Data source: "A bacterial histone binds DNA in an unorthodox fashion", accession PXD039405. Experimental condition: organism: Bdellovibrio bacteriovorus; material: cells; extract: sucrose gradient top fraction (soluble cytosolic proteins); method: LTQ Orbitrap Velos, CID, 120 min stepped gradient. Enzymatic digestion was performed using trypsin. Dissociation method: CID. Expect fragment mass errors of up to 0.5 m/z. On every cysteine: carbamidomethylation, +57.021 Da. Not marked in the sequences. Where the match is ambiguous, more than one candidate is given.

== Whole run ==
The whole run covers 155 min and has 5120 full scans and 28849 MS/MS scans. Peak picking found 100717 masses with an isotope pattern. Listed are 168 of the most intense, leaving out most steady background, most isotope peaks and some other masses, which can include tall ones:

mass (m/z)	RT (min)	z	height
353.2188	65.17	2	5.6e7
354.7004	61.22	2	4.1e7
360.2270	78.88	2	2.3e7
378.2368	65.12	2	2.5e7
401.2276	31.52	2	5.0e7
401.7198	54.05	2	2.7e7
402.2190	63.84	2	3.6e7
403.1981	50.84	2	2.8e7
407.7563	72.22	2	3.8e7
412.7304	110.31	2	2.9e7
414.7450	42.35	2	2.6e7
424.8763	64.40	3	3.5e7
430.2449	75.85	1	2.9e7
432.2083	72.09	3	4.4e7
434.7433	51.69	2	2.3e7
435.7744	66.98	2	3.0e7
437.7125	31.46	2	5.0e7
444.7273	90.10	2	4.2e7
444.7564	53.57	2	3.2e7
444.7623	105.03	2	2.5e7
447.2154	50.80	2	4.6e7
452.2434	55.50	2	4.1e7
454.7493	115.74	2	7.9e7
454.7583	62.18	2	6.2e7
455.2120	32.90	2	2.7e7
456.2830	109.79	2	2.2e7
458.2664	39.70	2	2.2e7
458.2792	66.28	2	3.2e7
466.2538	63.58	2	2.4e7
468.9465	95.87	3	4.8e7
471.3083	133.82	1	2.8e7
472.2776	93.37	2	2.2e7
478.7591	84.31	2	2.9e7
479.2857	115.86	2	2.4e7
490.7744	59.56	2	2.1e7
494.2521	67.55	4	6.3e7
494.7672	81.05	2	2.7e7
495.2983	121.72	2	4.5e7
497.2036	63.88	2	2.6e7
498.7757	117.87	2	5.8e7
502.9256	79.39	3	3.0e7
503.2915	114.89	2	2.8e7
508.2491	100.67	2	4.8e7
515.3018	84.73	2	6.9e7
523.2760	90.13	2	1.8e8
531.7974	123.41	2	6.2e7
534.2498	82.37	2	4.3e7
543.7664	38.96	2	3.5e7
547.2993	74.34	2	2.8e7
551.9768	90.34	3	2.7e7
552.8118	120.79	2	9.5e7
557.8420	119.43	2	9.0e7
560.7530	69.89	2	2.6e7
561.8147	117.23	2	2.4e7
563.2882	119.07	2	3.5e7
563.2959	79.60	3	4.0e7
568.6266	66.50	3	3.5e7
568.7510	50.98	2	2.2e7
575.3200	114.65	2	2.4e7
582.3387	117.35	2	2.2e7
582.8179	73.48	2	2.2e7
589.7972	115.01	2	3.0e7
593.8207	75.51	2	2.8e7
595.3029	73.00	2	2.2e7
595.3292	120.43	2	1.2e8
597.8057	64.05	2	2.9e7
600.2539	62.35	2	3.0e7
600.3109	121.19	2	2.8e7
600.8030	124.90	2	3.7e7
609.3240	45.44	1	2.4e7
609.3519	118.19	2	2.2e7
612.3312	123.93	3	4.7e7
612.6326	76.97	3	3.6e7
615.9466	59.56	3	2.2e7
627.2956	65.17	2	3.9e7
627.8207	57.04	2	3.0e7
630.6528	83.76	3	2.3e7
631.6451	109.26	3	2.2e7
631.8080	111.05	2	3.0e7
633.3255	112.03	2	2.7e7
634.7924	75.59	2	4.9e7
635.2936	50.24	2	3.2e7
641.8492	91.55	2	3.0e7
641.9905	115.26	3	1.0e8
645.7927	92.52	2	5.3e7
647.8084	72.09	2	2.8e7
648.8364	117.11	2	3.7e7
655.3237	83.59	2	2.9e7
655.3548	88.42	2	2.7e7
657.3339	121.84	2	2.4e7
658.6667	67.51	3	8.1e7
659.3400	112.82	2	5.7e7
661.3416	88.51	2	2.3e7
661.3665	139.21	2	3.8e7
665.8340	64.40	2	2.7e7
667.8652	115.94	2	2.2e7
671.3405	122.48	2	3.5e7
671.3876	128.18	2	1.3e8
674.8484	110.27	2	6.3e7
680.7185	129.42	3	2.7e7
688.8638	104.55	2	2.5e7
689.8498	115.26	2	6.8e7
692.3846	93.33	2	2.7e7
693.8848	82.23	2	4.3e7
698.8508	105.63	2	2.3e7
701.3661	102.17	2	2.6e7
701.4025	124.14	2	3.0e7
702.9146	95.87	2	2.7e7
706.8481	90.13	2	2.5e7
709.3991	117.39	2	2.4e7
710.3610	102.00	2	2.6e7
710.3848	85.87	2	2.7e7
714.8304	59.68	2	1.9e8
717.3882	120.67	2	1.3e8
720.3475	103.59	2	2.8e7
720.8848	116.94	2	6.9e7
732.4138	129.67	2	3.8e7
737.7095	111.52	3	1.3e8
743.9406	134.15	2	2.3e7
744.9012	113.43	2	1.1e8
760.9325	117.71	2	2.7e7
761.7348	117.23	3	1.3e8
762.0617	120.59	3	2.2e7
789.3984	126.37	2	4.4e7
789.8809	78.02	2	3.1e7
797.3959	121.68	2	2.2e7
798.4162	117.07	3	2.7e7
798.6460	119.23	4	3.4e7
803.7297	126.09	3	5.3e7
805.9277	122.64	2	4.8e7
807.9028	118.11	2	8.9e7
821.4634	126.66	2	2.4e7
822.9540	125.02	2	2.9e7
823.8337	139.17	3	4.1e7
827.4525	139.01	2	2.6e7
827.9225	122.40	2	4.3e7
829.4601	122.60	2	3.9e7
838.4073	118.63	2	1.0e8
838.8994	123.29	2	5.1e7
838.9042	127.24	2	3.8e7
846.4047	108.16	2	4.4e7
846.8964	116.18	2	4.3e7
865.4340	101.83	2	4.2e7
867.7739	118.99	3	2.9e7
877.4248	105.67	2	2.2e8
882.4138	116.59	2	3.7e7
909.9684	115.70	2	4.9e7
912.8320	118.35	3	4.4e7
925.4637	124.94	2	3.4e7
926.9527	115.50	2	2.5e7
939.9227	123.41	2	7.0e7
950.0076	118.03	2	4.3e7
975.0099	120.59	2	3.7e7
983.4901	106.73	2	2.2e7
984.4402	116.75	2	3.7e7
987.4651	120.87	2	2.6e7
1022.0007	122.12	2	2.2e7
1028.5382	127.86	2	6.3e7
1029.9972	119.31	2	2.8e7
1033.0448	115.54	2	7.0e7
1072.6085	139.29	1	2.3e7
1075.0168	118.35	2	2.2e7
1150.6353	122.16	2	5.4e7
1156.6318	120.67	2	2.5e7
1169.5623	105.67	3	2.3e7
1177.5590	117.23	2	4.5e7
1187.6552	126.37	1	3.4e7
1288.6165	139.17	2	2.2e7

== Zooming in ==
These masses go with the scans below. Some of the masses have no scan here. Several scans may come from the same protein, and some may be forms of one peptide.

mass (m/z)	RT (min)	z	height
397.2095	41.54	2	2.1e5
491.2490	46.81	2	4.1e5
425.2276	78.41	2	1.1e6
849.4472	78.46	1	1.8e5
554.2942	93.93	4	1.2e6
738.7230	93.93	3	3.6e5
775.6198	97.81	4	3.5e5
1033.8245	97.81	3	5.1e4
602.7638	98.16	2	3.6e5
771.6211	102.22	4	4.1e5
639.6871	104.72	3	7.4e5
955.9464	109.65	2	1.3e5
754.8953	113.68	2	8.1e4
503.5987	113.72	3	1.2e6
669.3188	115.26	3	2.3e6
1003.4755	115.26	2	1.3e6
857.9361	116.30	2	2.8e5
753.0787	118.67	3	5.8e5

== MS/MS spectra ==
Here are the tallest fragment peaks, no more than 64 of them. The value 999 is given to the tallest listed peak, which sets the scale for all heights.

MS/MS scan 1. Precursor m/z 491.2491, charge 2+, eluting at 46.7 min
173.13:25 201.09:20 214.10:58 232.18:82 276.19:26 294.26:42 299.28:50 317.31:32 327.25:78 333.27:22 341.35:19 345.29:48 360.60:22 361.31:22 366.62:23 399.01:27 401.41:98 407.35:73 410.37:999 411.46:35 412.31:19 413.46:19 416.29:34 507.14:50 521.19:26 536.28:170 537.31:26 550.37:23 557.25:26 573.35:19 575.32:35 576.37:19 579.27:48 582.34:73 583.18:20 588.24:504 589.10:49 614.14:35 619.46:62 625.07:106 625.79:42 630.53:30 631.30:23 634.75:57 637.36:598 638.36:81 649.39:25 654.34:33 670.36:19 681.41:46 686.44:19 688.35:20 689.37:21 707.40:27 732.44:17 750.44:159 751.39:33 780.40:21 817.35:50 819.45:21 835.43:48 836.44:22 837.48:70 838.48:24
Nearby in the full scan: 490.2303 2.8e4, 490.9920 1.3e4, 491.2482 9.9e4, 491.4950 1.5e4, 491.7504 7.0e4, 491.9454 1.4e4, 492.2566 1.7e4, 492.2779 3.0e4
Matched peaks:
- y2, 294.26
- y3, 407.35
- y4, 536.28
- y5, 637.36
- y6, 750.44
- y7, 837.48
- b3, 232.18
- b4, 345.29
- b6, 575.32
- b7, 688.35
- b8, 835.43
- y2-H2O, 276.19
- y6-H2O, 732.44
- y7-H2O, 819.45
- y7-H2O^2, 410.37
- b3-H2O, 214.10
- b4-H2O, 327.25
- b6-H2O, 557.25
- b7-H2O, 670.36
- b8-H2O, 817.35
- y4 13C, 537.31
- y5 13C, 638.36
- y6 13C, 751.39
- b8 13C, 836.44
- y7 13C, 838.48
Peptide call: SGSLTEIM[+15.9949]K
Reliability: firm, 99%
Protein: Phenylalanine--tRNA ligase alpha subunit (pheS, Q6MMJ2)

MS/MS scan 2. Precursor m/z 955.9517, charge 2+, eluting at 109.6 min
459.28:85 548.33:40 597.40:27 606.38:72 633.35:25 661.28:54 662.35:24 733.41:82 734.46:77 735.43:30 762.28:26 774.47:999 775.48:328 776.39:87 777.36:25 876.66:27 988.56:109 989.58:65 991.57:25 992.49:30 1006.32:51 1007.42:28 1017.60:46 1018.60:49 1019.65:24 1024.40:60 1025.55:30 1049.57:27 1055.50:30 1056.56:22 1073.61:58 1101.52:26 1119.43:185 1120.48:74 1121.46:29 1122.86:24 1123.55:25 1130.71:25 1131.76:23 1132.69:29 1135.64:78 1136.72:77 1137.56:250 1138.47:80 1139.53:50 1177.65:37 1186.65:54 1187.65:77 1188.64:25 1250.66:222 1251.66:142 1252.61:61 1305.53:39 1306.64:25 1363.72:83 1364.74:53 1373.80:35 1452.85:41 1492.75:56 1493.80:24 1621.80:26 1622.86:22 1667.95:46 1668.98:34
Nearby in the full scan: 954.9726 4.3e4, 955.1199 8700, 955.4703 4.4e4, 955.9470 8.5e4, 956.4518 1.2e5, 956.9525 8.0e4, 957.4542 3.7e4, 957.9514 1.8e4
Matched peaks:
- y4, 459.28
- y5, 606.38
- y7, 774.47
- y9, 988.56
- y10, 1135.64
- y11, 1250.66
- y12, 1363.72
- y13, 1492.75
- y14, 1621.80
- b5, 548.33
- b6, 661.28
- b7, 776.39
- b9, 1024.40
- b10, 1137.56
- b12, 1305.53
- b10-H2O, 1119.43
- a6, 633.35
- b6 13C, 662.35
- y7 13C, 775.48
- b7 13C, 777.36
- y9 13C, 989.58
- b9 13C, 1025.55
- b10-H2O 13C, 1120.48
- b10 13C, 1138.47
- y11 13C, 1251.66
- b12 13C, 1306.64
- y12 13C, 1364.74
- y13 13C, 1493.80
- y14 13C, 1622.86
Peptide call: M[+15.9949]AAEEIDM[+15.9949]TLPAFSQPK
Reliability: firm, 99%
Protein: Phenylalanine--tRNA ligase alpha subunit (pheS, Q6MMJ2)

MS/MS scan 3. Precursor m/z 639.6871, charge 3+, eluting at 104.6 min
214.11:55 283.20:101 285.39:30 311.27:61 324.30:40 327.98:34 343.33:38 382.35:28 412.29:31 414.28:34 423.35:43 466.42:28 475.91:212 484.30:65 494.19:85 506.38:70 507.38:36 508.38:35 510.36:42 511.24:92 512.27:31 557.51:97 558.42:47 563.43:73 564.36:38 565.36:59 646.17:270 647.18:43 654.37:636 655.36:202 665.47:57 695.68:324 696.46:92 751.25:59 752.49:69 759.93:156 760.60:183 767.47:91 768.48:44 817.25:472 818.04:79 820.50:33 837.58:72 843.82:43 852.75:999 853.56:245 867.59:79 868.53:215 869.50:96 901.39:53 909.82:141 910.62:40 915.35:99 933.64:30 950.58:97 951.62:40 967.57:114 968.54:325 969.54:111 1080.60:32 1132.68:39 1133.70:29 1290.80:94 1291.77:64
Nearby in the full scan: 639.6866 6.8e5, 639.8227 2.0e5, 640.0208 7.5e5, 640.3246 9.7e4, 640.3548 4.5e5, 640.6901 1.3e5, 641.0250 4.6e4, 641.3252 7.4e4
Matched peaks:
- y5, 557.51
- y6, 654.37
- y7, 767.47
- y8, 868.53
- y9, 967.57
- y9^2, 484.30
- y10, 1080.60
- y12, 1290.80
- y12^2, 646.17
- y13^2, 695.68
- y14^2, 759.93
- y15^2, 817.25
- y16^2, 852.75
- y17^2, 909.82
- b2, 214.11
- b8, 837.58
- b9, 950.58
- b5-H2O, 510.36
- b5-NH3, 511.24
- b8-NH3, 820.50
- b11-H2O, 1132.68
- b5-NH3 13C, 512.27
- y5 13C, 558.42
- y6 13C, 655.36
- y7 13C, 768.48
- y8 13C, 869.50
- b9 13C, 951.62
- y12 13C, 1291.77
Peptide call: VNANEVPLIVTIPHSGEK
Reliability: firm, 99%
Protein: Putative formiminoglutamase (Bd1603, Q6MMM4)

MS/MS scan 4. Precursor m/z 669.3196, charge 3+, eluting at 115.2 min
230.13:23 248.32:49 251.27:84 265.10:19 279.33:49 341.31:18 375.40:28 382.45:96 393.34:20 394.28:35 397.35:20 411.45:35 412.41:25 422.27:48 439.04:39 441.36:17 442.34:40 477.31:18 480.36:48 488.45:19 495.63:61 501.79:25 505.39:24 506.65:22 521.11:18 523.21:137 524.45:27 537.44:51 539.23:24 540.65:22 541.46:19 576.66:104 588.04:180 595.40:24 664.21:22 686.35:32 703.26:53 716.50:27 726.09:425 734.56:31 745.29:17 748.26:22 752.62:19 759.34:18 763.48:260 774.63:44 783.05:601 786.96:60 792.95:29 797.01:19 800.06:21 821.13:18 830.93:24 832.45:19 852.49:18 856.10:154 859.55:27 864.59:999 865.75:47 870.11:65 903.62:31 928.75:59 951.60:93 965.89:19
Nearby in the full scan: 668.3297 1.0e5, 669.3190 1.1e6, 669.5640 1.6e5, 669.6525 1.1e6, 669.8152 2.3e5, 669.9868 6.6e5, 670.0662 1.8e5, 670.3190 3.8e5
Matched peaks:
- y4, 480.36
- y5, 595.40
- y7, 763.48
- y7^2, 382.45
- y8^2, 439.04
- y11^2, 588.04
- y13^2, 726.09
- y14^2, 783.05
- y15^2, 864.59
- y15^3, 576.66
- b3, 442.34
- b5, 703.26
- b7, 903.62
- b4-NH3, 539.23
- b5-NH3, 686.35
- a2, 251.27
Peptide call: DYYNFEALNIPADHPAR
Reliability: firm, 99%
Protein: Phenylalanine--tRNA ligase alpha subunit (pheS, Q6MMJ2)

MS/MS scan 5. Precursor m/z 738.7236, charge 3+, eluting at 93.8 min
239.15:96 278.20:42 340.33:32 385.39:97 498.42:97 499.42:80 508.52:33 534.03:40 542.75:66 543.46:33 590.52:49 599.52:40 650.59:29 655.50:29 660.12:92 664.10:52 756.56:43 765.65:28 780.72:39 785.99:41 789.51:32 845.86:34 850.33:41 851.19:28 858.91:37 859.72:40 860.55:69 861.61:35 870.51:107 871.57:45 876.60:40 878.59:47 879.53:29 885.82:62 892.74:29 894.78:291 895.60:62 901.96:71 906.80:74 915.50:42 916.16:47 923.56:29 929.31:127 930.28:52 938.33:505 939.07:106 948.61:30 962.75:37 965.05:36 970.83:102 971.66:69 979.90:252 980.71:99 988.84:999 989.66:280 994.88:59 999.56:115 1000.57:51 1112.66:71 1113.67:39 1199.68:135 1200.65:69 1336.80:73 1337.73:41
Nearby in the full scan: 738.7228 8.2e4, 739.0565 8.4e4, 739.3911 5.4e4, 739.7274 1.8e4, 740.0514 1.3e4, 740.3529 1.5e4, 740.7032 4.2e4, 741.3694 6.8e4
Matched peaks:
- y3, 385.39
- y4, 498.42
- y6, 756.56
- y7, 870.51
- y8, 999.56
- y9, 1112.66
- y10, 1199.68
- y11, 1336.80
- y13^2, 789.51
- y15^2, 894.78
- y16^2, 938.33
- y17^2, 988.84
- b2, 239.15
- b3, 340.33
- b8, 878.59
- b9^2, 508.52
- b15^2, 858.91
- b16^2, 915.50
- y16-H2O^2, 929.31
- b8-H2O, 860.55
- y17-H2O^2 or y17-NH3^2, 979.90
- b8-H2O 13C, 861.61
- y7 13C, 871.57
- b8 13C, 879.53
- y8 13C, 1000.57
- y9 13C, 1113.67
- y10 13C, 1200.65
- y11 13C, 1337.73
Peptide call: THTSPIQIHSLENEELPLR
Reliability: firm, 99%
Protein: Phenylalanine--tRNA ligase alpha subunit (pheS, Q6MMJ2)

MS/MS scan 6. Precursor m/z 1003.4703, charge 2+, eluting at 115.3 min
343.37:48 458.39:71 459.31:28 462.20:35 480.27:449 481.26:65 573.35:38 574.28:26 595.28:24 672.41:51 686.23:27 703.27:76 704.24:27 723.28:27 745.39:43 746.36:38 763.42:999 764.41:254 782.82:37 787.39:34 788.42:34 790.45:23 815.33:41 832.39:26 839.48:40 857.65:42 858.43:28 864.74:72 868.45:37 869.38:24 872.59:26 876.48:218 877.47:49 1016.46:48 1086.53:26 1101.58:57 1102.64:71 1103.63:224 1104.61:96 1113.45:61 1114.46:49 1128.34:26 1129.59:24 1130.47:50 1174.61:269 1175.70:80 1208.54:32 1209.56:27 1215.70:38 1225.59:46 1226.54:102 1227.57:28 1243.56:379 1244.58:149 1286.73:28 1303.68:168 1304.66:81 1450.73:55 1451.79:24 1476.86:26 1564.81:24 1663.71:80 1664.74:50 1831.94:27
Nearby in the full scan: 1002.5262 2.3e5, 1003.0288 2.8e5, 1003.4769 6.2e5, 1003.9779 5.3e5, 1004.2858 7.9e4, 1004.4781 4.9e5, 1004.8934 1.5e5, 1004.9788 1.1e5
Same neutral mass as scan 4, at another charge and at about the same time. The peaks in common include that scan's b5, y4, y5, y7 and y14^2.
Matched peaks:
- y4, 480.27
- y5, 595.28
- y7, 763.42
- y8, 876.48
- y10, 1103.63
- y11, 1174.61
- y12, 1303.68
- y13, 1450.73
- y14, 1564.81
- y14^2, 782.82
- b5, 703.27
- b6, 832.39
- b8, 1016.46
- b9, 1130.47
- b10, 1243.56
- b14, 1663.71
- b16, 1831.94
- y4-H2O, 462.20
- y7-H2O, 745.39
- y10-NH3, 1086.53
- y12-NH3, 1286.73
- b5-NH3, 686.23
- b6-NH3, 815.33
- b9-NH3, 1113.45
- b10-H2O, 1225.59
- b10-NH3, 1226.54
- y4 13C, 481.26
- b5 13C, 704.24
- y7 13C, 764.41
- y8 13C, 877.47
- y10 13C, 1104.61
- b9-NH3 13C, 1114.46
- y11 13C, 1175.70
- b10-NH3 13C, 1227.57
- b10 13C, 1244.58
- y12 13C, 1304.66
- y13 13C, 1451.79
- b14 13C, 1664.74
Peptide call: DYYNFEALNIPADHPAR
Reliability: firm, 99%
Protein: Phenylalanine--tRNA ligase alpha subunit (pheS, Q6MMJ2)

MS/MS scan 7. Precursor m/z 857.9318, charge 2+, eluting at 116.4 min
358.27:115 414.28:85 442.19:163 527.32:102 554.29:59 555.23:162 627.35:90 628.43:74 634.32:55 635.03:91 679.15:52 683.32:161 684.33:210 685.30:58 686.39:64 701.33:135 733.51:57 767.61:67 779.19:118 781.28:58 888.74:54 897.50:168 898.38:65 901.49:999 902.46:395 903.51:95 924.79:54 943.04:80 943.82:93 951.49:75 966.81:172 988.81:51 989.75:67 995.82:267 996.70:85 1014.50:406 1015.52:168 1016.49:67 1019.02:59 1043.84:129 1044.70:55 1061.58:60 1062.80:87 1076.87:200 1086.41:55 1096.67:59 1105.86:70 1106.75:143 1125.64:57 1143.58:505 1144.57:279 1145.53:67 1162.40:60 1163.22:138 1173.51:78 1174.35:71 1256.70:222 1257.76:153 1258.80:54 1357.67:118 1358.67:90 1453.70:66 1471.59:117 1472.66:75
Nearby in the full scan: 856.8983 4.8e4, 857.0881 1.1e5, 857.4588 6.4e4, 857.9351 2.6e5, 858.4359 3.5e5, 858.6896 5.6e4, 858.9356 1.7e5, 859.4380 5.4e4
Matched peaks:
- y3, 358.27
- y6, 627.35
- y9, 901.49
- y10, 1014.50
- y11, 1143.58
- y12, 1256.70
- b6, 701.33
- b11, 1145.53
- b13, 1357.67
- b14, 1471.59
- y11-H2O, 1125.64
- b4-NH3, 442.19
- b5-H2O, 554.29
- b5-NH3, 555.23
- b6-H2O, 683.32
- b6-NH3, 684.33
- b14-H2O, 1453.70
- b6-NH3 13C, 685.30
- y9 13C, 902.46
- y10 13C, 1015.52
- y11 13C, 1144.57
- y12 13C, 1257.76
- b13 13C, 1358.67
- b14 13C, 1472.66
Peptide call: QSGWIEIGGCGLVNPK
Reliability: firm, 99%
Protein: Phenylalanine--tRNA ligase alpha subunit (pheS, Q6MMJ2)

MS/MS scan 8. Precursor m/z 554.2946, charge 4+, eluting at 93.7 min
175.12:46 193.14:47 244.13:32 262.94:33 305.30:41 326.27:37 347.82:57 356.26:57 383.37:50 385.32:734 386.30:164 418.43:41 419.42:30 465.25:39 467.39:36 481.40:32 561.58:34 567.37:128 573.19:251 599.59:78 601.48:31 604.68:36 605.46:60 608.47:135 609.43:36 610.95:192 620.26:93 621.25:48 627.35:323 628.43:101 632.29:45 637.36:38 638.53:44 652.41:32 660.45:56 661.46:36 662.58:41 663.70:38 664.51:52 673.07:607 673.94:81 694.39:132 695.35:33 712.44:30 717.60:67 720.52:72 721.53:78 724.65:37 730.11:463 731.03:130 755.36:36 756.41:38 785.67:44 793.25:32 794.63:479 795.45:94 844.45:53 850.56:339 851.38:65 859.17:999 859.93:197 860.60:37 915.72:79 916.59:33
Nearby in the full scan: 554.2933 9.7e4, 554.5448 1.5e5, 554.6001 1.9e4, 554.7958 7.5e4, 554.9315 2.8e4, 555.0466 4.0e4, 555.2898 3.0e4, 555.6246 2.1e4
Same neutral mass as scan 5, at another charge and at about the same time. Recurring here: scan 5's b15^2, y3 and y6.
Matched peaks:
- y1, 175.12
- y3, 385.32
- y5, 627.35
- y6, 756.41
- b6, 637.36
- b11^2, 608.47
- b12^2, 673.07
- b13^2, 730.11
- b14^2, 794.63
- b15^2, 859.17
- b15^3, 573.19
- b16^3, 610.95
- y3 13C, 386.30
- y5 13C, 628.43
Peptide call: THTSPIQIHSLENEELPLR
Reliability: firm, 99%
Protein: Phenylalanine--tRNA ligase alpha subunit (pheS, Q6MMJ2)

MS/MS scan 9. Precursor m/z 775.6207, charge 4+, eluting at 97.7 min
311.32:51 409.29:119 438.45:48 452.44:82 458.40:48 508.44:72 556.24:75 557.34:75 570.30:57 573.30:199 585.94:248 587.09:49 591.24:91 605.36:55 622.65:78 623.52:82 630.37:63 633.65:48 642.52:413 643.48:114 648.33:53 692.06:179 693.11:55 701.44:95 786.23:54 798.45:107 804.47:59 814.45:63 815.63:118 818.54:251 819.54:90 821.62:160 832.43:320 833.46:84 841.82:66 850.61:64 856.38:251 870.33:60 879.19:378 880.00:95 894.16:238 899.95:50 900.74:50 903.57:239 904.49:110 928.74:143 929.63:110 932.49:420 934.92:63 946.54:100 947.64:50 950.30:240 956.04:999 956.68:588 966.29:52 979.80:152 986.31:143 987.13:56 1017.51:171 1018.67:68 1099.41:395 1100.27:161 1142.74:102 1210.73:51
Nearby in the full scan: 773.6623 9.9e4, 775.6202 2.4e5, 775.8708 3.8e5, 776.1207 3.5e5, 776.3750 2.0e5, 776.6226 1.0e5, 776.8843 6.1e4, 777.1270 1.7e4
Matched peaks:
- y4, 573.30
- y6, 701.44
- y7, 798.45
- y10^2, 557.34
- y11^2, 585.94
- y12^2, 642.52
- y13^2, 692.06
- y16^2, 821.62
- y17^2, 879.19
- y18^2, 928.74
- y19^2, 986.31
- y21^2, 1099.41
- y24^3, 856.38
- y26^3, 932.49
- y27^3, 956.04
- y28^3, 979.80
- b6, 648.33
- b7, 804.47
- b8, 903.57
- b8^2, 452.44
- y3-NH3, 409.29
- b17-H2O^2, 899.95
- b18-H2O^2, 956.68
- b22-H2O^2, 1142.74
- b8 13C, 904.49
Peptide call: YAADLNRVPEDVDATSVIGNSNPAGM[+15.9949]HNR
Reliability: firm, 99%
Protein: Putative formiminoglutamase (Bd1603, Q6MMM4)

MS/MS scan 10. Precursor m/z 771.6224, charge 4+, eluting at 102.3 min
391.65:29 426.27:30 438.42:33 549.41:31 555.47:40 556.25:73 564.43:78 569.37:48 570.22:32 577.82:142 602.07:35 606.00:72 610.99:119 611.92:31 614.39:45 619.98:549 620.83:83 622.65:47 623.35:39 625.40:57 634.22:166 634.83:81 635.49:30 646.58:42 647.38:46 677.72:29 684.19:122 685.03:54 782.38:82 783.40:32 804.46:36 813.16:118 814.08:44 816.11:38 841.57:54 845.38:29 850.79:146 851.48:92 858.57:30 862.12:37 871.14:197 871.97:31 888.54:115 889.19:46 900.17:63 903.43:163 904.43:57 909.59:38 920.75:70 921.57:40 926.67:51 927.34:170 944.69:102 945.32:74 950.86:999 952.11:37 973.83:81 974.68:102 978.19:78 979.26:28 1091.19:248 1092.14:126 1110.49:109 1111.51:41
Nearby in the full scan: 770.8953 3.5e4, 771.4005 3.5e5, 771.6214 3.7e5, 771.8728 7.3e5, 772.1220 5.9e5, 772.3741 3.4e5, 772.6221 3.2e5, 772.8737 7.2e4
Compared with scan 9, this peptide measures about 15.99 Da lighter. Shared peaks include scan 9's b8. Moved by the same mass, divided by the ion's charge: scan 9's y7 to 782.38, y11^2 to 577.82, y12^2 to 634.22, y17^2 to 871.14, y19^2 to 978.19.
Matched peaks:
- y3, 426.27
- y7, 782.38
- y11^2, 577.82
- y12^2, 634.22
- y17^2, 871.14
- y19^2, 978.19
- y21^2, 1091.19
- y25^3, 888.54
- y27^3, 950.86
- b8, 903.43
- y23^3 or y16^2, 813.16
- y7 13C, 783.40
- b8 13C, 904.43
Peptide call: YAADLNRVPEDVDATSVIGNSNPAGMHNR
Reliability: firm, 99%
Protein: Putative formiminoglutamase (Bd1603, Q6MMM4)

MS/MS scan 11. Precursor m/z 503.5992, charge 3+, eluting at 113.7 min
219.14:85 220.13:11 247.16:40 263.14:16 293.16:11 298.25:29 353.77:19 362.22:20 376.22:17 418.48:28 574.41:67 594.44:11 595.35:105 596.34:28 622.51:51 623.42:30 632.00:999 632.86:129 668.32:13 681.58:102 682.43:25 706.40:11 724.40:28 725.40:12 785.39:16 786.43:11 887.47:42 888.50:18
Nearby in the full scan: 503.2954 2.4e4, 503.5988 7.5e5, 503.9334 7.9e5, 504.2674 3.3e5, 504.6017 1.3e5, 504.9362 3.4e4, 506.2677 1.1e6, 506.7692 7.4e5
Matched peaks:
- y5, 595.35
- y5^2, 298.25
- y6, 724.40
- y7, 887.47
- y9^2, 574.41
- y10^2, 632.00
- y11^2, 681.58
- b2, 247.16
- b3, 362.22
- b5, 622.51
- b6, 785.39
- a2, 219.14
- y5 13C, 596.34
- y6 13C, 725.40
- y7 13C, 888.50
Peptide call: FVDFLYEPTLHK
Reliability: firm, 99%
Protein: Putative formiminoglutamase (Bd1603, Q6MMM4)

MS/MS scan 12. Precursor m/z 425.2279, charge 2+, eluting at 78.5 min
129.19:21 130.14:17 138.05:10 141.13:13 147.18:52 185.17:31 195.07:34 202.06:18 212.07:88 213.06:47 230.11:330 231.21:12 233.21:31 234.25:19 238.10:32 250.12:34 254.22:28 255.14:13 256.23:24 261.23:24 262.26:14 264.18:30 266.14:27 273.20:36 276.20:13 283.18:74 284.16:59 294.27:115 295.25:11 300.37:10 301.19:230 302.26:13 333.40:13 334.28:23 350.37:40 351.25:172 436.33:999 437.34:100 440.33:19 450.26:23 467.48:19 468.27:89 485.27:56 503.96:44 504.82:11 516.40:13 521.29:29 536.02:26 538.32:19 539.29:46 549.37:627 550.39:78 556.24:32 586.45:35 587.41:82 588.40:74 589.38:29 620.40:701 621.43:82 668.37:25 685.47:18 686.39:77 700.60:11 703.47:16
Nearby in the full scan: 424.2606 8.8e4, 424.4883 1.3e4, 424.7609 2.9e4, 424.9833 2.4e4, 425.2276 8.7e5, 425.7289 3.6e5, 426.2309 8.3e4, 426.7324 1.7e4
Matched peaks:
- y1, 147.18
- y2, 294.27
- y4, 436.33
- y5, 549.37
- y6, 620.40
- b2, 230.11
- b3, 301.19
- b5, 485.27
- b6, 556.24
- y1-H2O, 129.19
- b2-H2O, 212.07
- b3-H2O, 283.18
- b5-NH3, 468.27
- b6-NH3, 539.29
- b7-NH3, 686.39
- a3, 273.20
- y4 13C, 437.34
- y5 13C, 550.39
- y6 13C, 621.43
Peptide call: DNALAAFK
Reliability: firm, 99%
Protein: Phenylalanine--tRNA ligase alpha subunit (pheS, Q6MMJ2)

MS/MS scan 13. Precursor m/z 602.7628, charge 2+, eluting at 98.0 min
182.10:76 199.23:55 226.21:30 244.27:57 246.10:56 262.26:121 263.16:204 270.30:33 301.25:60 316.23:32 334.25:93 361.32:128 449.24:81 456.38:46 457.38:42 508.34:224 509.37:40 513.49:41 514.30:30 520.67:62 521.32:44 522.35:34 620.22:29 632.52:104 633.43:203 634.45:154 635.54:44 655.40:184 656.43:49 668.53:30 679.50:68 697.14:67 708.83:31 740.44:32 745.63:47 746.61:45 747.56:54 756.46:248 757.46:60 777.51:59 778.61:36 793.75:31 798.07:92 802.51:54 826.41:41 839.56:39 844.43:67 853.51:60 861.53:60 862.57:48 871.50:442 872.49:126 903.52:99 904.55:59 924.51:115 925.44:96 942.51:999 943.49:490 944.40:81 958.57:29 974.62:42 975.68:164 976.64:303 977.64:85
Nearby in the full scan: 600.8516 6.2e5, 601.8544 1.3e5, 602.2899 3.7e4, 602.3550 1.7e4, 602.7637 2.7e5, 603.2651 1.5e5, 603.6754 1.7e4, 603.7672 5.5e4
Matched peaks:
- y2, 262.26
- y3, 361.32
- y4, 508.34
- y5, 655.40
- y6, 756.46
- y7, 871.50
- y8, 942.51
- b2, 263.16
- b3, 334.25
- b4, 449.24
- b7, 844.43
- y2-H2O, 244.27
- y7-H2O, 853.51
- y8-H2O, 924.51
- b3-H2O, 316.23
- b7-H2O, 826.41
- y4 13C, 509.37
- y5 13C, 656.43
- y6 13C, 757.46
- y7 13C, 872.49
Peptide call: DM[+15.9949]ADTFFVDK
Reliability: firm, 99%
Protein: Phenylalanine--tRNA ligase alpha subunit (pheS, Q6MMJ2)

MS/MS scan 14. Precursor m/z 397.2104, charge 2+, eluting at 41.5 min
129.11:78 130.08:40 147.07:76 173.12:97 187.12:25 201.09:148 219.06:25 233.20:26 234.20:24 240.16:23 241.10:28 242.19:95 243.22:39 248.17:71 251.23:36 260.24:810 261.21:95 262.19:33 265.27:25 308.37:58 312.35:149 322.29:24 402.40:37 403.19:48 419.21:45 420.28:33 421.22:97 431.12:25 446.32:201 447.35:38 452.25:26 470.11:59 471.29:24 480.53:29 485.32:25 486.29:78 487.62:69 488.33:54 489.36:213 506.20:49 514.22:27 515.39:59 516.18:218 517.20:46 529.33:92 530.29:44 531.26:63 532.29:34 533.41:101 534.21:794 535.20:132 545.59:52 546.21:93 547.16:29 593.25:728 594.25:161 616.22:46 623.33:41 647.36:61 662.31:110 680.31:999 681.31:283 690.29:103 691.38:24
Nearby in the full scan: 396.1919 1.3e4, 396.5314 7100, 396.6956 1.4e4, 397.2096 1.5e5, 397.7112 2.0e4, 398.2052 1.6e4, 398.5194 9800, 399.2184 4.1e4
Matched peaks:
- y1, 147.07
- y2, 260.24
- y4, 446.32
- y5, 593.25
- y6, 680.31
- b2, 201.09
- b4, 419.21
- b5, 534.21
- b6, 647.36
- y1-H2O, 129.11
- y2-H2O, 242.19
- y6-H2O, 662.31
- b5-H2O, 516.18
- a2, 173.12
- y4 13C, 447.35
- b5-H2O 13C, 517.20
- b5 13C, 535.20
- y5 13C, 594.25
- y6 13C, 681.31
Peptide call: ISM[+15.9949]ADLK
Reliability: good, 90%
Runners-up: SLSDMLK (speculative, 10%)
Protein: Phenylalanine--tRNA ligase alpha subunit (pheS, Q6MMJ2)

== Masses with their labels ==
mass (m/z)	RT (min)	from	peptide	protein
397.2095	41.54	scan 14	ISM[+15.9949]ADLK	pheS
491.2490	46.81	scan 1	SGSLTEIM[+15.9949]K	pheS
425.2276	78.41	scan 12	DNALAAFK	pheS
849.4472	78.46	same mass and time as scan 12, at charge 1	DNALAAFK	pheS
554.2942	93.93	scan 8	THTSPIQIHSLENEELPLR	pheS
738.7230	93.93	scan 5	THTSPIQIHSLENEELPLR	pheS
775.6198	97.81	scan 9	YAADLNRVPEDVDATSVIGNSNPAGM[+15.9949]HNR	Putative formiminoglutamase (Q6MMM4)
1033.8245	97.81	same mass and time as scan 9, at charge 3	YAADLNRVPEDVDATSVIGNSNPAGM[+15.9949]HNR	Putative formiminoglutamase (Q6MMM4)
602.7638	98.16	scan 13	DM[+15.9949]ADTFFVDK	pheS
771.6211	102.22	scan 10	YAADLNRVPEDVDATSVIGNSNPAGMHNR	Putative formiminoglutamase (Q6MMM4)
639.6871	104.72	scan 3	VNANEVPLIVTIPHSGEK	Putative formiminoglutamase (Q6MMM4)
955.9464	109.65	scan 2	M[+15.9949]AAEEIDM[+15.9949]TLPAFSQPK	pheS
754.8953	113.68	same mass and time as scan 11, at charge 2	FVDFLYEPTLHK	Putative formiminoglutamase (Q6MMM4)
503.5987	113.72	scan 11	FVDFLYEPTLHK	Putative formiminoglutamase (Q6MMM4)
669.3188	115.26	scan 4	DYYNFEALNIPADHPAR	pheS
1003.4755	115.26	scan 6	DYYNFEALNIPADHPAR	pheS
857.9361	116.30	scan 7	QSGWIEIGGCGLVNPK	pheS
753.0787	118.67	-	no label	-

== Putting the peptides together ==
- Scans 1, 2, 4, 5, 6, 7, 8, 12, 13 and 14: 8 peptides of Phenylalanine--tRNA ligase alpha subunit (pheS, Q6MMJ2). These scans cover residues 11-18, 37-45, 89-105, 138-164, 170-188, 220-226 and 276-291 of its 341 residues.
- Scans 3, 9, 10 and 11: 3 peptides of Putative formiminoglutamase (Bd1603, Q6MMM4). These scans cover residues 16-33, 56-67 and 80-108 of its 285 residues.